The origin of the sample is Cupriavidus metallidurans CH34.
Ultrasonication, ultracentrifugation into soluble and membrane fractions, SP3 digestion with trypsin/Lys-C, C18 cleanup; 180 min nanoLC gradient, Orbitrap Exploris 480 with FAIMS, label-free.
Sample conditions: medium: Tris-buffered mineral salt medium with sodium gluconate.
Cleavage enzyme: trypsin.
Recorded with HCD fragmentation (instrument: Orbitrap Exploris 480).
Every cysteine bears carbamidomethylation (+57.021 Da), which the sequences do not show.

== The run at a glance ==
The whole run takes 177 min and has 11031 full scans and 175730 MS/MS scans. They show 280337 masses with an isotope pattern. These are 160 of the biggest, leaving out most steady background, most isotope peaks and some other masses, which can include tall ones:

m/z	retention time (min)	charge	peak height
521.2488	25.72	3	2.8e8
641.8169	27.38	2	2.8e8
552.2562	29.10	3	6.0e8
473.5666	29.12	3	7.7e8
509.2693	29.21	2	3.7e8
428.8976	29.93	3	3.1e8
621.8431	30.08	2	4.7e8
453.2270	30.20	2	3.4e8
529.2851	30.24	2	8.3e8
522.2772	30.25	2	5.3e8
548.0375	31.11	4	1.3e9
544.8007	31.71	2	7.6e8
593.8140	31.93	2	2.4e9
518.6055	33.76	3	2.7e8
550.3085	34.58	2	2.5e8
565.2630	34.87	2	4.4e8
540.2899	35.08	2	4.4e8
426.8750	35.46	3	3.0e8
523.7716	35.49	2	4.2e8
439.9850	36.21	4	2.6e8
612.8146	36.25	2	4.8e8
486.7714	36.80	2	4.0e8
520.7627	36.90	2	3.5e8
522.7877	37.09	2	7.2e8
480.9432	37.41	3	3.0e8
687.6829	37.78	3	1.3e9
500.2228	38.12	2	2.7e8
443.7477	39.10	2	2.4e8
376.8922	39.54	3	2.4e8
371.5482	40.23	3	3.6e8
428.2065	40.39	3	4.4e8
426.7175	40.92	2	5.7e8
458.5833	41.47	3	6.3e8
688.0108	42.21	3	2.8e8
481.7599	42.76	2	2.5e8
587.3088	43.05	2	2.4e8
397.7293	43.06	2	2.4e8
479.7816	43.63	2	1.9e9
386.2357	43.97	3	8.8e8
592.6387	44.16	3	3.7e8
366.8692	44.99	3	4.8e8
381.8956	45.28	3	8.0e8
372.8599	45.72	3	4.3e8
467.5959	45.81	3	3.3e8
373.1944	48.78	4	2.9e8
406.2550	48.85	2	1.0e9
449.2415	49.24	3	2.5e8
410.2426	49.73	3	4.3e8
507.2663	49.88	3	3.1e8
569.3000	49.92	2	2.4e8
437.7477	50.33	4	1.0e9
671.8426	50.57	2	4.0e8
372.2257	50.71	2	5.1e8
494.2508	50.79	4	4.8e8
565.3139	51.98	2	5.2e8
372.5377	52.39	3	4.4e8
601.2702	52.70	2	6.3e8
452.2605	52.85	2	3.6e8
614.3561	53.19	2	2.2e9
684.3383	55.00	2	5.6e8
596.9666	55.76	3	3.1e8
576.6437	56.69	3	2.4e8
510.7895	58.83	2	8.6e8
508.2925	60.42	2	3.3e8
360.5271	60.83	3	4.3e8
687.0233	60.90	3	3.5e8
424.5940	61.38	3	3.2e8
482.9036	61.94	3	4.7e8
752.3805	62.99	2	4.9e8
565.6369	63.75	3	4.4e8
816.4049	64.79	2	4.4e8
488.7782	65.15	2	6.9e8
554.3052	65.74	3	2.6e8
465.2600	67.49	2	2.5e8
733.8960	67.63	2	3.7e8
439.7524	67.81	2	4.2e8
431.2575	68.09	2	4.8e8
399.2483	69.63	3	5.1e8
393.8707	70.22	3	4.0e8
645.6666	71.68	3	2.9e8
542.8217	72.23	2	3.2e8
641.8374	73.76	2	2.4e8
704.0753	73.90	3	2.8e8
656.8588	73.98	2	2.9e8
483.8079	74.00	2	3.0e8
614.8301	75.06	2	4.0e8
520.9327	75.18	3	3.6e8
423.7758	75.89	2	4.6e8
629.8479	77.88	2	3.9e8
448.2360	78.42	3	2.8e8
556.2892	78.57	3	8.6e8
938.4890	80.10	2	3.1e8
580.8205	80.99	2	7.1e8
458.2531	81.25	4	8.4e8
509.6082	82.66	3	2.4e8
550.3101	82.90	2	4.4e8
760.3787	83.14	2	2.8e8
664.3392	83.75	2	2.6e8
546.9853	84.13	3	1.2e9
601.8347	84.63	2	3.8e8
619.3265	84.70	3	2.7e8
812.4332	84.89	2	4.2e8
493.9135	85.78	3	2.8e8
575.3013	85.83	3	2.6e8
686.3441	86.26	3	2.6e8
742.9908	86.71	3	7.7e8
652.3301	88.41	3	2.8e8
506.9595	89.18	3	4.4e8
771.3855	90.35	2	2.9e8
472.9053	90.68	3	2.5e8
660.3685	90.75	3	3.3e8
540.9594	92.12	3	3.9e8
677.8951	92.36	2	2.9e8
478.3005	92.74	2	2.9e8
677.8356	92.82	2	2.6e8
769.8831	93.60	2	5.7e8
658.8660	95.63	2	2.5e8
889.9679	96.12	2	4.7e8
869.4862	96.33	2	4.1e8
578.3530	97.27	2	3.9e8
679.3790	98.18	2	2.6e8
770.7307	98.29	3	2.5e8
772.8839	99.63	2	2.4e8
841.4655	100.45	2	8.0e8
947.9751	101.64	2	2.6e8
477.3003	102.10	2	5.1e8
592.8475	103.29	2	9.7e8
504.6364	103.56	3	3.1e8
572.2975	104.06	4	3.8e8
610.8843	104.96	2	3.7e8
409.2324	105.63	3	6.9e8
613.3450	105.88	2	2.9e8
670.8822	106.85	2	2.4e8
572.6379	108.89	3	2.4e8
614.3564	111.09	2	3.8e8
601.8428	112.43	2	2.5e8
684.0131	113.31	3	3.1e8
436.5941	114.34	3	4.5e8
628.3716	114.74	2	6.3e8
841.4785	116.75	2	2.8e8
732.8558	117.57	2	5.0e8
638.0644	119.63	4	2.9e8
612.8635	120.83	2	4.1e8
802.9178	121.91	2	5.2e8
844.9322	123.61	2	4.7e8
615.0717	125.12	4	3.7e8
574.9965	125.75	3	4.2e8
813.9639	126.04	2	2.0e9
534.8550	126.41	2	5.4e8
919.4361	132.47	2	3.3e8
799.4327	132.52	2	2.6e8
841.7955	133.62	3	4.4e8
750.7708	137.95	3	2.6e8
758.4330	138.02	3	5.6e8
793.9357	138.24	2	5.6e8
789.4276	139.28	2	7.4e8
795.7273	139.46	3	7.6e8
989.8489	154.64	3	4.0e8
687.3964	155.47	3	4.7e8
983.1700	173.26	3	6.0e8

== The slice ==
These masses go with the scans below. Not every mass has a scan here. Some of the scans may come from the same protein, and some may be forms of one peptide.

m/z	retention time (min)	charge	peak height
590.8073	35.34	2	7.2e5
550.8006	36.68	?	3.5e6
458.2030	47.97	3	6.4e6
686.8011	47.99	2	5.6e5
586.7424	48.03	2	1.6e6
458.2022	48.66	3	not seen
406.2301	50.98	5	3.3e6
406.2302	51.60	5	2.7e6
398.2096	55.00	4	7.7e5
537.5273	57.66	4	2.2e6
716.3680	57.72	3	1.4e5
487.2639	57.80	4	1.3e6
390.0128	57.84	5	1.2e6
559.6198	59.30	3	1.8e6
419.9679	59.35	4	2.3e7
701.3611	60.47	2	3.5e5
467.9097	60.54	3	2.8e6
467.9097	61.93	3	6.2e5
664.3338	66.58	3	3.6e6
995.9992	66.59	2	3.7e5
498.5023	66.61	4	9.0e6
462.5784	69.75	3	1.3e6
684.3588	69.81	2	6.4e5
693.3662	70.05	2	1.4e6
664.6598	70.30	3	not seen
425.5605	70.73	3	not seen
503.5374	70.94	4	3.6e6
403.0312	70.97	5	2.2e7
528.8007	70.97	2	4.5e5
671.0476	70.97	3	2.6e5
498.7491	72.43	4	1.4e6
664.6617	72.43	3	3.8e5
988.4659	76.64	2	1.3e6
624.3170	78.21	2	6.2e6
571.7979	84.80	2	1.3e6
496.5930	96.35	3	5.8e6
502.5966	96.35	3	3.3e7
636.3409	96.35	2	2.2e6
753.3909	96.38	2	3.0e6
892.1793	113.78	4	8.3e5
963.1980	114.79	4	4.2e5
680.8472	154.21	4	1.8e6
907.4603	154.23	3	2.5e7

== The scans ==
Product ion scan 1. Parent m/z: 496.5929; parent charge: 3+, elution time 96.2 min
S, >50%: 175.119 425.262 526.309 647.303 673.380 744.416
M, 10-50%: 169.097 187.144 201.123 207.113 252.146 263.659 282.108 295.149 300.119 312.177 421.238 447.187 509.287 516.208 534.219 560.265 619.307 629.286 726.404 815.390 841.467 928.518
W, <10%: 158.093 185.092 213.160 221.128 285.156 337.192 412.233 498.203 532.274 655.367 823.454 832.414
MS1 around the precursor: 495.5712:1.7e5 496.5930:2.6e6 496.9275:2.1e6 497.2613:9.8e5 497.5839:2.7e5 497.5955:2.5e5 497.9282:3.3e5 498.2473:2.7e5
Sequences that fit:
  SFT[Dehydrated]TDIPAFTLHR 25%
  SFTT[Dehydrated]DIPAFTLHR 25%
  SFTTD[Dehydrated]IPAFTLHR 15%
  S[Dehydrated]FTTDIPAFTLHR 15%
Fragment annotation (best match): y1-17 at 158.093, int. PA at 169.097, y1 at 175.119, int. T[Dehydrated]T at 185.092, a2 at 207.113, y4(2+) at 263.659, int. T[Dehydrated]TD-18 at 282.108, y2-17 at 295.149, int. T[Dehydrated]TD at 300.119, y2 at 312.177, y5(2+) at 337.192, y7-18(2+) at 412.233, y7(2+) at 421.238, y3 at 425.262, int. FT[Dehydrated]TD at 447.187, y4-17 at 509.287, b5-18 at 516.208, y4 at 526.309, b5 at 534.219, a6 at 619.307, b6 at 647.303, y5-18 at 655.367, y5 at 673.380, y6-18 at 726.404, y6 at 744.416, b8 at 815.390, y7-18 at 823.454, y7 at 841.467

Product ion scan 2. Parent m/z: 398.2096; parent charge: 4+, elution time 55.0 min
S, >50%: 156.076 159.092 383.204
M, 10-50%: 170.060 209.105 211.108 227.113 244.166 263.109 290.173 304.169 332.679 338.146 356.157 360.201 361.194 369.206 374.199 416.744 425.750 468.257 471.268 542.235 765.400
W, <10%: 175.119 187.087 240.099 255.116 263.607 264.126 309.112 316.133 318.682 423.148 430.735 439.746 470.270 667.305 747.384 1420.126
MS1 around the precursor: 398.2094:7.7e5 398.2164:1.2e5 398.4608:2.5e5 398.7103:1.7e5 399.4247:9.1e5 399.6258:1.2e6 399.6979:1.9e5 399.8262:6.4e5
Sequences that fit:
  LRAEHGTIGLWEAH 99%
Fragment annotation: y1 at 156.076, imm(W) at 159.092, y2-18 at 209.105, y2 at 227.113, b5(2+) at 304.169, b6(2+) at 332.679, y3-18 at 338.146, y3 at 356.157, b7-18(2+) at 374.199, b7(2+) at 383.204, b8(2+) at 439.746, b9(2+) at 468.257, b4 at 470.270, y4 at 542.235, b7-18 at 747.384, b7 at 765.400

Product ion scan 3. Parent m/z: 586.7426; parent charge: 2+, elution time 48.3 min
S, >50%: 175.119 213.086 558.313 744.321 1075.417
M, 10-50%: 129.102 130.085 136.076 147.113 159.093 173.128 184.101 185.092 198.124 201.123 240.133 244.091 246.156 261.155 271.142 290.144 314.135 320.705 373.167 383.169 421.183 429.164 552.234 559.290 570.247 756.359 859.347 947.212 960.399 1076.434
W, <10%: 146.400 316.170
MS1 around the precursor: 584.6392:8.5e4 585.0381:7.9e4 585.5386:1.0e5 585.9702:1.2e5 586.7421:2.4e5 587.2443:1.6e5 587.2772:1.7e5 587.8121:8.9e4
Sequences that fit:
  PDTDWHMDR 99%
Fragment annotation: imm(W) at 159.093, y1 at 175.119, a2 at 185.092, b2 at 213.086, y2 at 290.144, b3 at 314.135, y3 at 421.183, b4 at 429.164, y5 at 744.321, y6 at 859.347, y7 at 960.399, y8 at 1075.417

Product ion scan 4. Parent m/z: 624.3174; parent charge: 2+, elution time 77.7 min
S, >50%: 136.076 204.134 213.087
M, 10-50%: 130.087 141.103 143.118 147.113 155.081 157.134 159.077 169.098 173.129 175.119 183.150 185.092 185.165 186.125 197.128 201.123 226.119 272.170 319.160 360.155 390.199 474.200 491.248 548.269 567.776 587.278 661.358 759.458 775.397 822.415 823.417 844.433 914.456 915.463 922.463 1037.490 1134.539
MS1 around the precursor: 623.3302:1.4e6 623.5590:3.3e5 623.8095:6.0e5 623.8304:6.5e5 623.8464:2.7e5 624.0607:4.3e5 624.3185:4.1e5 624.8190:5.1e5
Sequences that fit:
  LPDFNLGTADGK 99%
Fragment annotation: y1-17 at 130.087, y1 at 147.113, a2 at 183.150, y2-18 at 186.125, y2 at 204.134, y3 at 319.160, int. PDF at 360.155, y4 at 390.199, int. PDFN at 474.200, y5 at 491.248, y6 at 548.269, y11(2+) at 567.776, b5 at 587.278, y7 at 661.358, y8 at 775.397, y9 at 922.463, y10 at 1037.490, y11 at 1134.539

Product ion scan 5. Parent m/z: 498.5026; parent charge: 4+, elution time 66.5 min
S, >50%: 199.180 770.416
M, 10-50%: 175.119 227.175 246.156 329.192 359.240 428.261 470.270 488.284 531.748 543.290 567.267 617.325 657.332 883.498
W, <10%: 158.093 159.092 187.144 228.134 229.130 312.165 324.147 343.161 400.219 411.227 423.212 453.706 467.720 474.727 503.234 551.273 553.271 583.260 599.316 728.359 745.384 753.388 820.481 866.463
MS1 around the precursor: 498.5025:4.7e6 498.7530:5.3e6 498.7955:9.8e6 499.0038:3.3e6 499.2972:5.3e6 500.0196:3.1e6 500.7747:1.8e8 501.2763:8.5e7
Sequences that fit:
  GAVWHPYHNALQEELAR 99%
Fragment annotation: y1-17 at 158.093, imm(W) at 159.092, y1 at 175.119, b3 at 228.134, y2-17 at 229.130, y2 at 246.156, y3 at 359.240, int. VWH at 423.212, y4-18 at 470.270, b8(2+) at 474.727, y4 at 488.284, b9(2+) at 531.748, b5 at 551.273, b10(2+) at 567.267, int. PYHNA at 583.260, y5-18 at 599.316, y5 at 617.325, y6-17 at 728.359, y6 at 745.384
Likely co-fragmented peptide: LLLNDVGPR/2 at m/z 498.80, with b2 at 227.175, y3 at 329.192, y4 at 428.261, y5 at 543.290, y6 at 657.332, y7 at 770.416, y8 at 883.498

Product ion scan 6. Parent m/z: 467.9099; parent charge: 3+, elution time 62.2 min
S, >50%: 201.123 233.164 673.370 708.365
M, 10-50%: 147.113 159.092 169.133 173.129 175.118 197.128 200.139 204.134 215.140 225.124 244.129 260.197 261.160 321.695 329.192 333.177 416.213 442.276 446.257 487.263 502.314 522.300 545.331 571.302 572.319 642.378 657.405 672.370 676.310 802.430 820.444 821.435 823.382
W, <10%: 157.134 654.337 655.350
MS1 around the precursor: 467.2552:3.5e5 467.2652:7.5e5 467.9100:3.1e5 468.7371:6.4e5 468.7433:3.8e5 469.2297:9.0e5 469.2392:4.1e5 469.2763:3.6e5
Sequences that fit:
  ELGASILM[Oxidation]ATHSR 60%
  other 40%
Fragment annotation: y1 at 175.118, a2 at 215.140, b2-18 at 225.124, y7(2+) at 416.213, b6 at 571.302

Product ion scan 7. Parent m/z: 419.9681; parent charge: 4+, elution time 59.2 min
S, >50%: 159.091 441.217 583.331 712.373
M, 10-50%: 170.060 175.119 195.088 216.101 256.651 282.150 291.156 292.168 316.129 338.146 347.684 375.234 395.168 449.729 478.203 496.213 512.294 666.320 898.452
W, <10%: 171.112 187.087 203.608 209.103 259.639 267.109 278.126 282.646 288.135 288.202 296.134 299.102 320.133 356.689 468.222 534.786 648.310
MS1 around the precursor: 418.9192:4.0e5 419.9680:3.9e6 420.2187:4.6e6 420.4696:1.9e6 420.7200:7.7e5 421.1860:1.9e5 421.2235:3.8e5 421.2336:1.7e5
Sequences that fit:
  AEHGTIGLWEAHSIR 99%
Fragment annotation: imm(W) at 159.091, int. IG at 171.112, y1 at 175.119, int. HG at 195.088, int. AH at 209.103, y4(2+) at 256.651, int. EH at 267.109, int. HGT-18 at 278.126, int. WE-28 at 288.135, y2 at 288.202, y5(2+) at 292.168, int. HGT at 296.134, int. WE at 316.129, b3-18 at 320.133, b3 at 338.146, y6-18(2+) at 347.684, y6(2+) at 356.689, y3 at 375.234, b4 at 395.168, y7-17(2+) at 441.217, y7(2+) at 449.729, a5 at 468.222, b5-18 at 478.203, b5 at 496.213, y4 at 512.294, y9(2+) at 534.786, y5 at 583.331, b7-18 at 648.310, b7 at 666.320, y6 at 712.373, y7 at 898.452

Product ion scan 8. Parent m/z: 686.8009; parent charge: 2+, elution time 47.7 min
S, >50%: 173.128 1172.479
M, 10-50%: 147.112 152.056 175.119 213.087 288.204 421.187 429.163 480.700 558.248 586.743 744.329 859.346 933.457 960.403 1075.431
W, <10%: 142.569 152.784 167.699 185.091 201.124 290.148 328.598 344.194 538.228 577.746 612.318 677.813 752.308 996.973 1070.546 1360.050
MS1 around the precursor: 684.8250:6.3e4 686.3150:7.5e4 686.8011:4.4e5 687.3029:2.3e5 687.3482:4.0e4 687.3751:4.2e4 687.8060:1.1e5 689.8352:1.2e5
Relative to scan 3, this peptide measures about 200.12 Da heavier. Shared peaks include scan 3's y1, y2, y3, y5, y6, y7 and y8.
Sequences that fit:
  TVPDTDWHMDR 99%
Fragment annotation: a2 at 173.128, y1 at 175.119, int. PD-28 at 185.091, b2 at 201.124, int. PD at 213.087, y2 at 290.148, y3 at 421.187, int. PDTD at 429.163, y7(2+) at 480.700, y4 at 558.248, y9-18(2+) at 577.746, y9(2+) at 586.743, y5 at 744.329, y6 at 859.346, y7 at 960.403, y8 at 1075.431, y9 at 1172.479

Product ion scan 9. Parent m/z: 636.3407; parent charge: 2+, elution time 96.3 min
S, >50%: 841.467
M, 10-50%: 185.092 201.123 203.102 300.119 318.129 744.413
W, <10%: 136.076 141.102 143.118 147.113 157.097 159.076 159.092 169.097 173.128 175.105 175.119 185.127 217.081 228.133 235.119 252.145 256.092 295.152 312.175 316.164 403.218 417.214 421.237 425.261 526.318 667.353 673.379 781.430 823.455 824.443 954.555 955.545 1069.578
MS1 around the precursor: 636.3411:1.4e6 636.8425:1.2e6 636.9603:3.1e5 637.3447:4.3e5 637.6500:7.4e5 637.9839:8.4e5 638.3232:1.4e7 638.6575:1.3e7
Sequences that fit:
  TTDIPAFTLHR 99%
Fragment annotation: int. PA-28 at 141.102, int. PA at 169.097, a2 at 175.105, y1 at 175.119, b2-18 at 185.092, b2 at 203.102, int. TD at 217.081, y2-17 at 295.152, b3-18 at 300.119, y2 at 312.175, int. PAF at 316.164, b3 at 318.129, int. PAFT at 417.214, y7(2+) at 421.237, y3 at 425.261, int. PAFTLH at 667.353, y5 at 673.379, y6 at 744.413, y7-18 at 823.455, y7-17 at 824.443, y7 at 841.467, y8 at 954.555, y9 at 1069.578

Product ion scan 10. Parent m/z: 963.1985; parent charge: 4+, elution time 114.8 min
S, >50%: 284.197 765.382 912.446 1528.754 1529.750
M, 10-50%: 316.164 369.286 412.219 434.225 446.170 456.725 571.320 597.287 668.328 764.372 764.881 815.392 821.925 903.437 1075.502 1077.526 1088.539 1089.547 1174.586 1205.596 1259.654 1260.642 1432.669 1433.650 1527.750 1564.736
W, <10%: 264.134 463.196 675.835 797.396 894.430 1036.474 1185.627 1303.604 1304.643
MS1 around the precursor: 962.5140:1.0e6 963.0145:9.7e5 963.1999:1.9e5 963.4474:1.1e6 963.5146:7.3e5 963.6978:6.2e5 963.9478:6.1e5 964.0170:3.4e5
Sequences that fit:
  QYGNPAQGVHAVQLEQTQSSYMEEVYPFAYSEAK 90%
Fragment annotation: a2 at 264.134, int. PFA at 316.164, y4 at 434.225, b4-17 at 446.170, y8(2+) at 456.725, b4 at 463.196, y5 at 597.287, y6 at 668.328, b13(2+) at 675.835, y7-18 at 797.396, y7 at 815.392, y8-18 at 894.430, y8 at 912.446, y9 at 1075.502, y10 at 1174.586, y11 at 1303.604, y12 at 1432.669

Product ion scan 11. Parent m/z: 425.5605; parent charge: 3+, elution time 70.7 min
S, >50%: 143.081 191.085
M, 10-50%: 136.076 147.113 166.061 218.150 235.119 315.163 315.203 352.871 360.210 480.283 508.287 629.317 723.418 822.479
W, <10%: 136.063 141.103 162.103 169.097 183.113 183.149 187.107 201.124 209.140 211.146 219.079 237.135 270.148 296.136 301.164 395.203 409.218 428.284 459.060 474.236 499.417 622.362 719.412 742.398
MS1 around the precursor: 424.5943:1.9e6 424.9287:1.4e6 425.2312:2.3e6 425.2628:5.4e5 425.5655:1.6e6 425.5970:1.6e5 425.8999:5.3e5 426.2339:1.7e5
Sequences that fit:
  SMPHVGTHLPAK 99%
Fragment annotation: y1 at 147.113, a2 at 191.085, y2-17 at 201.124, y2 at 218.150, b2 at 219.079, b6-18(2+) at 296.136, y3 at 315.203, y10(3+) at 352.871, int. HVGT at 395.203, int. GTHL at 409.218, y4 at 428.284, y9(2+) at 480.283, int. PHVGTH at 629.317, y7 at 723.418, y8 at 822.479

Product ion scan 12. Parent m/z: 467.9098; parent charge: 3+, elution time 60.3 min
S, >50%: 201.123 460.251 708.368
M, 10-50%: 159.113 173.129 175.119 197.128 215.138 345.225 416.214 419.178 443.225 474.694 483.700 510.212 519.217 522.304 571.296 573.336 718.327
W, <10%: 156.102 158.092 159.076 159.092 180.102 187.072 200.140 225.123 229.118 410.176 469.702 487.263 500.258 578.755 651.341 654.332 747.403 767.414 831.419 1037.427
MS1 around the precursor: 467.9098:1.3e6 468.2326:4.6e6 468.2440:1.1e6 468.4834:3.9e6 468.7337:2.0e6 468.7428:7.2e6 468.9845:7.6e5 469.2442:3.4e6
Sequences that fit:
  ELGASILM[Oxidation]ATHSR 90%
Fragment annotation: y1-17 at 158.092, y1 at 175.119, a2 at 215.138, b2-18 at 225.123, y7(2+) at 416.214, y4 at 500.258, y5 at 571.296, y6-64 at 654.332, y6 at 718.327, y7-64 at 767.414, b8 at 831.419

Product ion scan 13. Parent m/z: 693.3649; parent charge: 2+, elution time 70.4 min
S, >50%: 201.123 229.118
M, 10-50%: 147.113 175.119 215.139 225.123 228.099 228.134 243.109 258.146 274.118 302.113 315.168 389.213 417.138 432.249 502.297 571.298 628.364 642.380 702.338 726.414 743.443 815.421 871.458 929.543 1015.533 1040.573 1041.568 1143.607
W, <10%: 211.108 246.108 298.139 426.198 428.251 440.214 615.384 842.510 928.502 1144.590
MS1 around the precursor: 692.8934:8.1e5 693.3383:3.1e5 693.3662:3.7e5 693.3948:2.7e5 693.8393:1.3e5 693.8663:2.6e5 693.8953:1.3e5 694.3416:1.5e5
Relative to scan 12, the neutral mass is about 15.99 Da lighter. The peaks in common include scan 12's y1. Moved by the same mass: that scan's b8 to 815.421, y6 to 702.338.
Sequences that fit:
  ELGASILMATHSR 99%
Fragment annotation: y1 at 175.119, a2 at 215.139, b2-18 at 225.123, b5-18 at 440.214, b6 at 571.298, y6 at 702.338, b8 at 815.421, y8 at 928.502, y9 at 1015.533, y11 at 1143.607

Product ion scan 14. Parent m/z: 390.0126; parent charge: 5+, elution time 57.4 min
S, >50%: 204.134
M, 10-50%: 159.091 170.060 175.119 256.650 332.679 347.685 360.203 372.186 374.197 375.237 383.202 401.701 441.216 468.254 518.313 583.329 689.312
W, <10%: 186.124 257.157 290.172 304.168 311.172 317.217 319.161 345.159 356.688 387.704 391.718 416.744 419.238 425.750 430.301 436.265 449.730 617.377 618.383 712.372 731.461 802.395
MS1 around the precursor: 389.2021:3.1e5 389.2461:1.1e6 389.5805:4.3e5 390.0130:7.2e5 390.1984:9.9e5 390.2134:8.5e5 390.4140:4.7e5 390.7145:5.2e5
Compared with scan 7, the neutral mass is about 269.18 Da heavier. Recurring here: scan 7's y1, y3, y4(2+), y5, y6, y6(2+) and y7(2+).
Sequences that fit:
  LRAEHGTIGLWEAHSIR 99%
Fragment annotation: imm(W) at 159.091, y1 at 175.119, y4(2+) at 256.650, b5(2+) at 304.168, b6(2+) at 332.679, y6-18(2+) at 347.685, y6(2+) at 356.688, b7-18(2+) at 374.197, y3 at 375.237, b7(2+) at 383.202, y7-17(2+) at 441.216, y7(2+) at 449.730, b9(2+) at 468.254, y5 at 583.329, y6 at 712.372

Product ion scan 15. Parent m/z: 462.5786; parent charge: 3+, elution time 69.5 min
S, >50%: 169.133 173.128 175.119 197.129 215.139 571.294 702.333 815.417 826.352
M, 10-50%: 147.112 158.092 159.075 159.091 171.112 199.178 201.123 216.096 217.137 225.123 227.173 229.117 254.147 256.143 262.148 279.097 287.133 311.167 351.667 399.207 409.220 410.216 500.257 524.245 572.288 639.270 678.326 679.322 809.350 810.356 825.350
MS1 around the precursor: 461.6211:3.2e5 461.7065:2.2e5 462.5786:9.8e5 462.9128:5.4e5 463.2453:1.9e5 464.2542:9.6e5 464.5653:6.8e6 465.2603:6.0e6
Compared with scan 12, this peptide measures about 15.99 Da lighter. Shared peaks include scan 12's y1, y4 and y5. Moved by the same mass: that scan's y6 to 702.333.
Sequences that fit:
  ELGASILMATHSR 99%
Fragment annotation: y1-17 at 158.092, y1 at 175.119, a2 at 215.139, int. GAS at 216.096, b2-18 at 225.123, y2 at 262.148, y6(2+) at 351.667, y3 at 399.207, y4 at 500.257, y5 at 571.294, y6 at 702.333, y7 at 815.417

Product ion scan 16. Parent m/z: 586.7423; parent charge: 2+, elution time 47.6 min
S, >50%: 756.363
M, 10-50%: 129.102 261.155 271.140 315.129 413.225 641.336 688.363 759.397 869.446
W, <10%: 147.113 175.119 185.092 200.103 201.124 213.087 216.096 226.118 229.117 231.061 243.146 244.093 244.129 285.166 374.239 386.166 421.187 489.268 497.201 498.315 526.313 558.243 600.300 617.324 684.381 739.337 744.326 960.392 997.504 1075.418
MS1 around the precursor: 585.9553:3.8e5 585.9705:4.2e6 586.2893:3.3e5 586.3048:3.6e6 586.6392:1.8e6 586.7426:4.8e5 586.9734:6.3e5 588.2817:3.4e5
The same precursor as scan 3. Recurring here: scan 3's b2, y1, y3, y5, y7 and y8.
Sequences that fit:
  PDTDWHMDR 90%
Fragment annotation: y1 at 175.119, a2 at 185.092, b2 at 213.087, y3 at 421.187, y4 at 558.243, y5 at 744.326, y7 at 960.392, y8 at 1075.418

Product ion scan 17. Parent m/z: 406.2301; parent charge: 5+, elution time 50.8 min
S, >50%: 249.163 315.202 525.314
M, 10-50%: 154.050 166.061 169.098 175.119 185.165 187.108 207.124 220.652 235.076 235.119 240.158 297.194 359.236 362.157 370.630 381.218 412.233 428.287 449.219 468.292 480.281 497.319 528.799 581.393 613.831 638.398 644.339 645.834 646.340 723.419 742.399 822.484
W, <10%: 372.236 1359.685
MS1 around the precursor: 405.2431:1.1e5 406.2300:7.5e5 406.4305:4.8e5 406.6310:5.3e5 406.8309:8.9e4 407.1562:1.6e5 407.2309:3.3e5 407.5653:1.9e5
Against scan 11, this peptide measures about 752.45 Da heavier. Recurring here: that scan's y3, y4, y7, y8 and y9(2+).
Sequences that fit:
  GTRPLLVSM[Oxidation]PHVGTHLPAK 99%
Fragment annotation: y3-18 at 297.194, y3 at 315.202, b4 at 412.233, y4 at 428.287, int. TRPL at 468.292, y9(2+) at 480.281, a5 at 497.319, b5 at 525.314, y10(2+) at 528.799, b6 at 638.398, b12-17(2+) at 644.339, y12(2+) at 645.834, y12(2+) M+1 at 646.340, y7 at 723.419, y8 at 822.484

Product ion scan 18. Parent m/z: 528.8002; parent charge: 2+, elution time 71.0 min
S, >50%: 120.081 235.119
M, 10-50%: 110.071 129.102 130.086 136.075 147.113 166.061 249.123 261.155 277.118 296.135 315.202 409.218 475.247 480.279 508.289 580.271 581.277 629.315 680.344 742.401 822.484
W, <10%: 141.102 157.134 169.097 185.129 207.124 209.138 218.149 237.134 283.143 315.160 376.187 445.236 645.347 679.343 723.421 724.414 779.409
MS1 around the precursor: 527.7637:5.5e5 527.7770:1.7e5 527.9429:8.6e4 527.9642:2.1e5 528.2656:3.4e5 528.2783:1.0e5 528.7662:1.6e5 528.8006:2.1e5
Compared with scan 11, the neutral mass is about 218.07 Da lighter. Shared peaks include that scan's y1, y2, y3, y7, y8 and y9(2+).
Sequences that fit:
  PHVGTHLPAK 99%
Fragment annotation: imm(H) at 110.071, y1-18 at 129.102, y1-17 at 130.086, y1 at 147.113, a2 at 207.124, y2 at 218.149, b2 at 235.119, int. GTH at 296.135, b6(2+) at 315.160, y3 at 315.202, int. GTHL at 409.218, y9(2+) at 480.279, b6 at 629.315, y7 at 723.421, b7 at 742.401, y8 at 822.484

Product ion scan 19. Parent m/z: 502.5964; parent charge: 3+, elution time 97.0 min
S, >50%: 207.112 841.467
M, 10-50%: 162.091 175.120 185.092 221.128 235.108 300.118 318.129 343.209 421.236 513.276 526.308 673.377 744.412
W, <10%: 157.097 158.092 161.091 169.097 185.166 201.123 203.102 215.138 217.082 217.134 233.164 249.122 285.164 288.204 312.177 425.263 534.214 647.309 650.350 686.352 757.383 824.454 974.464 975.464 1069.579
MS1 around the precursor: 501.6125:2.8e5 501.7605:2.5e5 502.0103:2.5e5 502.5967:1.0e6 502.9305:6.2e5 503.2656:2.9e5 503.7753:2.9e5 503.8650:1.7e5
Relative to scan 9, this peptide measures about 234.10 Da heavier. The two peak together, so the shorter may have broken off the longer in the ion source. Shared peaks include scan 9's y1, y2, y3, y5, y6, y7, y7(2+) and y9.
Sequences that fit:
  SFTTDIPAFTLHR 99%
Fragment annotation: y1-17 at 158.092, int. PA at 169.097, y1 at 175.120, int. TT-18 at 185.092, int. TT at 203.102, a2 at 207.112, int. TL at 215.138, int. TD at 217.082, int. FT-28 at 221.128, b2 at 235.108, int. FT at 249.122, int. TTD-18 at 300.118, y2 at 312.177, int. TTD at 318.129, y7(2+) at 421.236, y3 at 425.263, y4 at 526.308, b5-18 at 534.214, b6-18 at 647.309, y5 at 673.377, y6 at 744.412, y7 at 841.467, y9 at 1069.579

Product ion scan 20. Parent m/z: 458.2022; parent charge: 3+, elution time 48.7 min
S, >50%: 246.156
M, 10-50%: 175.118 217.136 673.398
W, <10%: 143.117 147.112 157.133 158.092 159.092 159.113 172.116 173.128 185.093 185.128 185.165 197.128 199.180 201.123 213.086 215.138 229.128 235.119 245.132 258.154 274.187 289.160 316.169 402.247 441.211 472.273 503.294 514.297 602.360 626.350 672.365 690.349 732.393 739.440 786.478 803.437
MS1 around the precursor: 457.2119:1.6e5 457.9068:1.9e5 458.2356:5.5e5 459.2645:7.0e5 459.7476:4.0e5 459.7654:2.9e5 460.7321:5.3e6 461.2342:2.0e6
Sequences that fit:
  TVPDTDWHMDR 60%
  other 40%
Fragment annotation: y1-17 at 158.092, imm(W) at 159.092, a2 at 173.128, y1 at 175.118, b2 at 201.123

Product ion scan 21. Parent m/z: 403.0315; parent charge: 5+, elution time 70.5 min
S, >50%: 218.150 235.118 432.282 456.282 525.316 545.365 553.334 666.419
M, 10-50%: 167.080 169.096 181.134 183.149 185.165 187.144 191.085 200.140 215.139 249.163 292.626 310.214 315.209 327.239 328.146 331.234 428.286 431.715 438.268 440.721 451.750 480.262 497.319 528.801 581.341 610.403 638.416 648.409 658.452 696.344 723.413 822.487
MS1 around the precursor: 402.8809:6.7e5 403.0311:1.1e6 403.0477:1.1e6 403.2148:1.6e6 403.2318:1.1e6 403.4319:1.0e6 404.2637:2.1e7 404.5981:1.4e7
Compared with scan 17, the neutral mass is about 15.99 Da lighter. Shared peaks include that scan's b5, y4, y7, y8 and y10(2+).
Sequences that fit:
  GTRPLLVSMPHVGTHLPAK 90%
Fragment annotation: y2-18 at 200.140, y2 at 218.150, y4 at 428.286, a5 at 497.319, b5 at 525.316, y10(2+) at 528.801, y7 at 723.413, y8 at 822.487

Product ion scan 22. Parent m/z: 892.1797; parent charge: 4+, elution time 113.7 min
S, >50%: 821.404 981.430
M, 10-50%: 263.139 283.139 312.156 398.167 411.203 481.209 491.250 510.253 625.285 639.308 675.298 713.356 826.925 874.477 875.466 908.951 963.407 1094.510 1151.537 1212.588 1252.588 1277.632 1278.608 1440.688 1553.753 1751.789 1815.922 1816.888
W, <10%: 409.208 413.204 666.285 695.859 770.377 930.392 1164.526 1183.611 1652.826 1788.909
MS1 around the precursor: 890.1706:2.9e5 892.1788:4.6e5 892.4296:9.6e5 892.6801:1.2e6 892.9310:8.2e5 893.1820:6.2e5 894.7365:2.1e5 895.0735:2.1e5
Sequences that fit:
  YVIDLNRPPDNQNLYPGQDTTGLCPVDTFDK 99%
Fragment annotation: b2 at 263.139, int. PGQ at 283.139, int. PVD at 312.156, int. PGQD at 398.167, y3 at 409.208, y7(2+) at 411.203, int. PVDT at 413.204, b4 at 491.250, y4 at 510.253, y5 at 625.285, int. PPDNQN at 666.285, int. PVDTFD at 675.298, b12(2+) at 713.356, b13(2+) at 770.377, y7 at 821.404, b14(2+) at 826.925, b7 at 874.477, y8-18 at 963.407, y8 at 981.430, y9 at 1094.510, y10 at 1151.537, b10 at 1183.611, y11 at 1252.588, b14 at 1652.826, b15 at 1815.922

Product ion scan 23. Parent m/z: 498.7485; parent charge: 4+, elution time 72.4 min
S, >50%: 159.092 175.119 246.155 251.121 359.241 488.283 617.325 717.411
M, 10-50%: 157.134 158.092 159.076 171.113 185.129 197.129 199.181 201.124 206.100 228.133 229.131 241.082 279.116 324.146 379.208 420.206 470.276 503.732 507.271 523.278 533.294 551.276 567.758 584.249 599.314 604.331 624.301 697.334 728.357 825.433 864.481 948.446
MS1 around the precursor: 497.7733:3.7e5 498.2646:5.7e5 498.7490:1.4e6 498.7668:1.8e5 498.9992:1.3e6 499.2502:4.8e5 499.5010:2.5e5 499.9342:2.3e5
Against scan 5, the neutral mass is about 0.98 Da heavier. Shared peaks include that scan's b3, b5, y1, y2, y3, y4 and y5. Moved by the same mass, divided by the ion's charge: scan 5's b10(2+) to 567.758.
Sequences that fit:
  GAVWHPYHN[Deamidated]ALQEELAR 90%
Fragment annotation: int. AL-28 at 157.134, y1-17 at 158.092, imm(W) at 159.092, int. AV at 171.113, y1 at 175.119, int. AL at 185.129, b3 at 228.133, y2-17 at 229.131, y2 at 246.155, int. WH at 324.146, y3 at 359.241, y4-18 at 470.276, y4 at 488.283, a5 at 523.278, b5 at 551.276, b10(2+) at 567.758, int. PYHN[Deamidated]A at 584.249, y5-18 at 599.314, y5 at 617.325, b11(2+) at 624.301, int. PYHN[Deamidated]AL at 697.334, y6-17 at 728.357, b8 at 948.446

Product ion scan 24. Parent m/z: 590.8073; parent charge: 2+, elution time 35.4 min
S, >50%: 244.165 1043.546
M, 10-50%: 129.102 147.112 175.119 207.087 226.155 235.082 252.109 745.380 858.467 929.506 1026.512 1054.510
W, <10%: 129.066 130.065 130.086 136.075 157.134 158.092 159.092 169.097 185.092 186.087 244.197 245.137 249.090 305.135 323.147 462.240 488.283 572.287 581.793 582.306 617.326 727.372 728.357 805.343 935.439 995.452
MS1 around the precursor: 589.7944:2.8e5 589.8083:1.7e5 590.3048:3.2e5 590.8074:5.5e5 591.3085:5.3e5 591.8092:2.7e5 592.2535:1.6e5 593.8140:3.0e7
Compared with scan 5, the neutral mass is about 810.38 Da lighter. Recurring here: scan 5's y1, y4, y5 and y6.
Sequences that fit:
  HNALQEELAR 99%
Fragment annotation: y1-17 at 158.092, y1 at 175.119, int. NA at 186.087, b2-17 at 235.082, b2 at 252.109, b3-18 at 305.135, b3 at 323.147, y4 at 488.283, y5 at 617.326, y6-18 at 727.372, y6-17 at 728.357, y6 at 745.380, b7-17 at 805.343, y7 at 858.467, y8 at 929.506, y9-17 at 1026.512, y9 at 1043.546

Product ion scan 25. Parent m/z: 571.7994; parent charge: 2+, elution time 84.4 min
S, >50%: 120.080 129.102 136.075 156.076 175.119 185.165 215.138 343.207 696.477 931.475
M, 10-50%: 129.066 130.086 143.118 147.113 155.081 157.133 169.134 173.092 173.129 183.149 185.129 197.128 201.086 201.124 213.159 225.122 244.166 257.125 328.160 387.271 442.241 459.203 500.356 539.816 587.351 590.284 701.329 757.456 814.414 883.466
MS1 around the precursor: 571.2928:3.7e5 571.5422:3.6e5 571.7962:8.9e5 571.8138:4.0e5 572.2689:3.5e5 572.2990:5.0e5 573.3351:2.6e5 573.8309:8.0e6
Against scan 15, this peptide measures about 243.13 Da lighter. Moved by the same mass: scan 15's y3 to 156.076 (y1 here), y4 to 257.125 (y2 here), y5 to 328.160 (y3 here), y6 to 459.203 (y4 here).
Sequences that fit:
  ELGASILMATH 65%
  other 35%
Fragment annotation: y1 at 156.076, a2 at 215.138, b2-18 at 225.122, y2 at 257.125, y3 at 328.160, y4 at 459.203

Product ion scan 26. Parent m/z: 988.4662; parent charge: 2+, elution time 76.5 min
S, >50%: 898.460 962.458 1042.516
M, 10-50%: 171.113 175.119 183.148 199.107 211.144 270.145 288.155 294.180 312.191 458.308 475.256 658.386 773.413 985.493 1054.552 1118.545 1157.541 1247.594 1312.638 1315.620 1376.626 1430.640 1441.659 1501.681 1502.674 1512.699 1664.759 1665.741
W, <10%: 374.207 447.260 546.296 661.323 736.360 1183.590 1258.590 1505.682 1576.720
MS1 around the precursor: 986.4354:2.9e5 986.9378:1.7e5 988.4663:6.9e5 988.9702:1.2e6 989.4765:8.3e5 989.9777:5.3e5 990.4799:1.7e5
Sequences that fit:
  TPIYADGTN[Deamidated]GPDDAEVALR 99%
Fragment annotation: a2 at 171.113, y1 at 175.119, int. PI-28 at 183.148, b2 at 199.107, int. PI at 211.144, b3-18 at 294.180, b3 at 312.191, int. PIY at 374.207, a4 at 447.260, y4 at 458.308, b4 at 475.256, b5 at 546.296, y6 at 658.386, b6 at 661.323, y7 at 773.413, y9 at 985.493, y10 at 1042.516, y11 at 1157.541, y12 at 1258.590, y13 at 1315.620, y14 at 1430.640, y15 at 1501.681, y15 M+1 at 1502.674

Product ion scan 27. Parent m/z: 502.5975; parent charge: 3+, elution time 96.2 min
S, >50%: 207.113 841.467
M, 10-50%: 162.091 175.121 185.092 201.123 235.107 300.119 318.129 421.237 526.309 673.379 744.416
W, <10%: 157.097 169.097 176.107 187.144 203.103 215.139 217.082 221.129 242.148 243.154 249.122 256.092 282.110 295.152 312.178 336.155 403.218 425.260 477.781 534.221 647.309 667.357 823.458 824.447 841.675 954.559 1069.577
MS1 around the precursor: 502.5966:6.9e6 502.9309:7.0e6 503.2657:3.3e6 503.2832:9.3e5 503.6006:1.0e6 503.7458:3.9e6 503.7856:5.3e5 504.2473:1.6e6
Same precursor as scan 19. Recurring here: that scan's y2, y3, y4, y5, y6, y7, y7(2+) and y9.
Sequences that fit:
  SFTTDIPAFTLHR 99%
Fragment annotation: int. PA at 169.097, y1 at 175.121, int. TT-18 at 185.092, int. TL-28 at 187.144, int. TT at 203.103, a2 at 207.113, int. TL at 215.139, int. TD at 217.082, int. FT-28 at 221.129, b2 at 235.107, int. FT at 249.122, y2-17 at 295.152, int. TTD-18 at 300.119, y2 at 312.178, int. TTD at 318.129, b3 at 336.155, y7(2+) at 421.237, y3 at 425.260, y8(2+) at 477.781, y4 at 526.309, b5-18 at 534.221, b6-18 at 647.309, int. PAFTLH at 667.357, y5 at 673.379, y6 at 744.416, y7-18 at 823.458, y7-17 at 824.447, y7 at 841.467, y8 at 954.559, y9 at 1069.577

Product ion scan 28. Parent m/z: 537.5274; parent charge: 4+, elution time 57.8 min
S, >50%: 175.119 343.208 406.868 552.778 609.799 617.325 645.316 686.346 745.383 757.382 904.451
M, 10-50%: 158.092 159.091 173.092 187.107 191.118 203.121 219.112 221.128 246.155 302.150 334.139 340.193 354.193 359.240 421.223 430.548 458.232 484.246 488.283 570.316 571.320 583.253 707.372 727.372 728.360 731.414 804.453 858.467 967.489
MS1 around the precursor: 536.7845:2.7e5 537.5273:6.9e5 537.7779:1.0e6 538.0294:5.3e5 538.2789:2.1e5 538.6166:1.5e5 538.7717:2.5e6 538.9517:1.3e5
Relative to scan 5, the neutral mass is about 156.10 Da heavier. Recurring here: scan 5's y1, y2, y3, y4, y5 and y6. Moved by the same mass, divided by the ion's charge: that scan's b5 to 707.372 (b6 here), b8(2+) to 552.778 (b9(2+) here), b9(2+) to 609.799 (b10(2+) here), b10(2+) to 645.316 (b11(2+) here).
Sequences that fit:
  RGAVWHPYHNALQEELAR 99%
Fragment annotation: y1-17 at 158.092, imm(W) at 159.091, y1 at 175.119, y2 at 246.155, b6(2+) at 354.193, y3 at 359.240, b10(3+) at 406.868, y7-17(2+) at 421.223, b11(3+) at 430.548, b8(2+) at 484.246, y4 at 488.283, b9(2+) at 552.778, b5 at 570.316, b10(2+) at 609.799, y5 at 617.325, b11(2+) at 645.316, b6 at 707.372, y6-18 at 727.372, y6-17 at 728.360, y6 at 745.383, b13-17(2+) at 757.382, y7 at 858.467, b8 at 967.489

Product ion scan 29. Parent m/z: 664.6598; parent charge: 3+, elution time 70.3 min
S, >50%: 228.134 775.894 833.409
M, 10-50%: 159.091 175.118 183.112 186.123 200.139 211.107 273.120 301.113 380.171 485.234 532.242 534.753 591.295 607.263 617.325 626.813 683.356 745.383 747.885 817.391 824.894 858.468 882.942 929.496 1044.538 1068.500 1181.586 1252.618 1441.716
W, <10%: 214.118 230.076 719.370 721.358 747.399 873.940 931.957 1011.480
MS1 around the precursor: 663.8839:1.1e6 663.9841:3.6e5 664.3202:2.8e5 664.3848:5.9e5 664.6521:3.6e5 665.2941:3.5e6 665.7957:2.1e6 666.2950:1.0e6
Same neutral mass as scan 23, in a different charge state, but 2 min earlier. The peaks in common include that scan's b3, y1 and y5.
Sequences that fit:
  GAVWHPYHN[Deamidated]ALQEELAR 99%
Fragment annotation: imm(W) at 159.091, y1 at 175.118, a3 at 200.139, b3 at 228.134, b9(2+) at 532.242, y10(2+) at 591.295, y5 at 617.325, y12(2+) at 721.358, y6 at 745.383, y7 at 858.468, y8 at 929.496, y9 at 1044.538, y10 at 1181.586, y12 at 1441.716

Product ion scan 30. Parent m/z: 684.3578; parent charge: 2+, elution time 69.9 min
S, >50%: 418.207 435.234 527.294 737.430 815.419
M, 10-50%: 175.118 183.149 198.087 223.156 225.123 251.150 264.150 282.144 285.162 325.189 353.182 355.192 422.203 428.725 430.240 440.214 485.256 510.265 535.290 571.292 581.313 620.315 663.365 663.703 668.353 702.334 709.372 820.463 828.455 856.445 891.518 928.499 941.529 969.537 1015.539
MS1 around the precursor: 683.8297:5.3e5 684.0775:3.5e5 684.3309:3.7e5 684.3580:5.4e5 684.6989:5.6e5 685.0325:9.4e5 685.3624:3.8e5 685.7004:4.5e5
Relative to scan 15, the neutral mass is about 18.01 Da lighter. Recurring here: scan 15's y1, y5, y6 and y7.
Sequences that fit:
  [Glu->pyro-Glu]-ELGASILMATHSR 70%
  other 30%
Fragment annotation: y1 at 175.118, b2 at 225.123, b3 at 282.144, a4 at 325.189, b4 at 353.182, b5-18 at 422.203, b5 at 440.214, b6-18 at 535.290, y5 at 571.292, y6 at 702.334, y7 at 815.419, y8 at 928.499, y9 at 1015.539

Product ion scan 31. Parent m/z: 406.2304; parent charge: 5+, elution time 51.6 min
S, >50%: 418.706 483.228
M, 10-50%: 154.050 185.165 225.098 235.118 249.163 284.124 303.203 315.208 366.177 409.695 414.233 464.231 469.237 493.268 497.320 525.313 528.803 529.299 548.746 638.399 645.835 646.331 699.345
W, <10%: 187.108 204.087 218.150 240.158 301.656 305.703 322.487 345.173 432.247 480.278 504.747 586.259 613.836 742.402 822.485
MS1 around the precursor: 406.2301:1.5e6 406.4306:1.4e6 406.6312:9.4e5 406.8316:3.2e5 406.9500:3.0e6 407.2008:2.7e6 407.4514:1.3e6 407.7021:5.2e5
The same precursor as scan 17. The peaks in common include that scan's b5, b6, y3, y8, y9(2+), y10(2+) and y12(2+).
Sequences that fit:
  GTRPLLVSM[Oxidation]PHVGTHLPAK 90%
Fragment annotation: y2 at 218.150, y3 at 315.208, y9(2+) at 480.278, a5 at 497.320, b5 at 525.313, y10(2+) at 528.803, y12-64(2+) at 613.836, b6 at 638.399, y12(2+) at 645.835, y8 at 822.485

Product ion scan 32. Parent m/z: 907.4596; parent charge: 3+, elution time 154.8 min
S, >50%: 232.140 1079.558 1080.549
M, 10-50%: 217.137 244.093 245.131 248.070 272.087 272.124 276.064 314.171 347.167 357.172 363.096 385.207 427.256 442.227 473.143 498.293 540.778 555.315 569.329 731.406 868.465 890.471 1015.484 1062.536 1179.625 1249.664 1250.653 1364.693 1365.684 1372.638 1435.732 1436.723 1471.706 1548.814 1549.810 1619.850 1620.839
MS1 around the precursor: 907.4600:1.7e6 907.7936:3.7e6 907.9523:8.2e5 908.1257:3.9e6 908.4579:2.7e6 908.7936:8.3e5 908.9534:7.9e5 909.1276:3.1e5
Sequences that fit:
  SCDAGLAAELIAIADAVPNHTAVLN[Deamidated]GR 90%
Fragment annotation: y2 at 232.140, int. DAG at 244.093, b2 at 248.070, int. AAE at 272.124, int. CD at 276.064, int. AEL at 314.171, y3 at 347.167, b3 at 363.096, int. LAAE at 385.207, int. AELI at 427.256, b5-18 at 473.143, y7 at 731.406, y8 at 868.465, y10-17 at 1062.536, y10 at 1079.558, y12 at 1249.664, y13 at 1364.693, y14 at 1435.732, b15 at 1471.706, y15 at 1548.814, y15 M+1 at 1549.810, y16 at 1619.850

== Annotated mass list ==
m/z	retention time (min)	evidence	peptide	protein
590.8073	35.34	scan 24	HNALQEELAR	hutG1
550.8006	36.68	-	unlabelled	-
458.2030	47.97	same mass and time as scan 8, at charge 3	TVPDTDWHMDR	hutG1
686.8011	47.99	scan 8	TVPDTDWHMDR	hutG1
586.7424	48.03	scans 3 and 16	PDTDWHMDR	hutG1
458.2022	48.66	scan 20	TVPDTDWHMDR (uncertain)	hutG1, if the peptide is right
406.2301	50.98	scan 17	GTRPLLVSM[Oxidation]PHVGTHLPAK	hutG1
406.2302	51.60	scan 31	GTRPLLVSM[Oxidation]PHVGTHLPAK	hutG1
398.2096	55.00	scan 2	LRAEHGTIGLWEAH	hutG1
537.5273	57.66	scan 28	RGAVWHPYHNALQEELAR	hutG1
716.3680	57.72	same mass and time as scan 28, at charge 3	RGAVWHPYHNALQEELAR	hutG1
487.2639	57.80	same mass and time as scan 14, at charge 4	LRAEHGTIGLWEAHSIR	hutG1
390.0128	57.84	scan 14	LRAEHGTIGLWEAHSIR	hutG1
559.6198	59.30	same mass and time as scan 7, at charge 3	AEHGTIGLWEAHSIR	hutG1
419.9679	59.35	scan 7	AEHGTIGLWEAHSIR	hutG1
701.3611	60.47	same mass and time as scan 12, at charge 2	ELGASILM[Oxidation]ATHSR	hutG1
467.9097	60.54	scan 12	ELGASILM[Oxidation]ATHSR	hutG1
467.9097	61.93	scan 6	ELGASILM[Oxidation]ATHSR (uncertain)	hutG1, if the peptide is right
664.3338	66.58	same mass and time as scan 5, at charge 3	GAVWHPYHNALQEELAR	hutG1
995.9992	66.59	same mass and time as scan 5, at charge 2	GAVWHPYHNALQEELAR	hutG1
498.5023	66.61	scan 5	GAVWHPYHNALQEELAR	hutG1
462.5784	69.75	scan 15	ELGASILMATHSR	hutG1
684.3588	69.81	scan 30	[Glu->pyro-Glu]-ELGASILMATHSR (uncertain)	hutG1, if the peptide is right
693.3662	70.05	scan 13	ELGASILMATHSR	hutG1
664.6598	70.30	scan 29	GAVWHPYHN[Deamidated]ALQEELAR	hutG1
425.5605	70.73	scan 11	SMPHVGTHLPAK	hutG1
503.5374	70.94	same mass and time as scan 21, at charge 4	GTRPLLVSMPHVGTHLPAK	hutG1
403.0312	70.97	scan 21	GTRPLLVSMPHVGTHLPAK	hutG1
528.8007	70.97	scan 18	PHVGTHLPAK	hutG1
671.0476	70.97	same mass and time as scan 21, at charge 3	GTRPLLVSMPHVGTHLPAK	hutG1
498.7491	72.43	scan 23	GAVWHPYHN[Deamidated]ALQEELAR	hutG1
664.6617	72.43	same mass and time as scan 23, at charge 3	GAVWHPYHN[Deamidated]ALQEELAR	hutG1
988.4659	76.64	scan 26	TPIYADGTN[Deamidated]GPDDAEVALR	hutG1
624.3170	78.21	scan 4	LPDFNLGTADGK	hutG1
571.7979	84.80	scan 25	ELGASILMATH (uncertain)	hutG1, if the peptide is right
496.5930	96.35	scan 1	SFT[Dehydrated]TDIPAFTLHR (site uncertain)	hutG1
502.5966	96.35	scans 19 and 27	SFTTDIPAFTLHR	hutG1
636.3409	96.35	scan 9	TTDIPAFTLHR	hutG1
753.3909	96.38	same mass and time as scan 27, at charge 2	SFTTDIPAFTLHR	hutG1
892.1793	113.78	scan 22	YVIDLNRPPDNQNLYPGQDTTGLCPVDTFDK	hutG1
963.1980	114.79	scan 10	QYGNPAQGVHAVQLEQTQSSYMEEVYPFAYSEAK	hutG1
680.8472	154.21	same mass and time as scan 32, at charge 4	SCDAGLAAELIAIADAVPNHTAVLN[Deamidated]GR	hutG1
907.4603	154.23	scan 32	SCDAGLAAELIAIADAVPNHTAVLN[Deamidated]GR	hutG1

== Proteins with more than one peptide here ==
- Scans 1, 2, 3, 4, 5, 7, 8, 9, 10, 11, 12, 13, 14, 15, 16, 17, 18, 19, 21, 22, 23, 24, 26, 27, 28, 29, 31 and 32: 19 peptides of N-Formylglutamate amidohydrolase (hutG1, Q1LJF3). These scans cover residues 2-33, 44-54, 61-158, 169-207 and 216-249 of its 271 residues. Scans 6, 20, 25 and 30 may belong here too.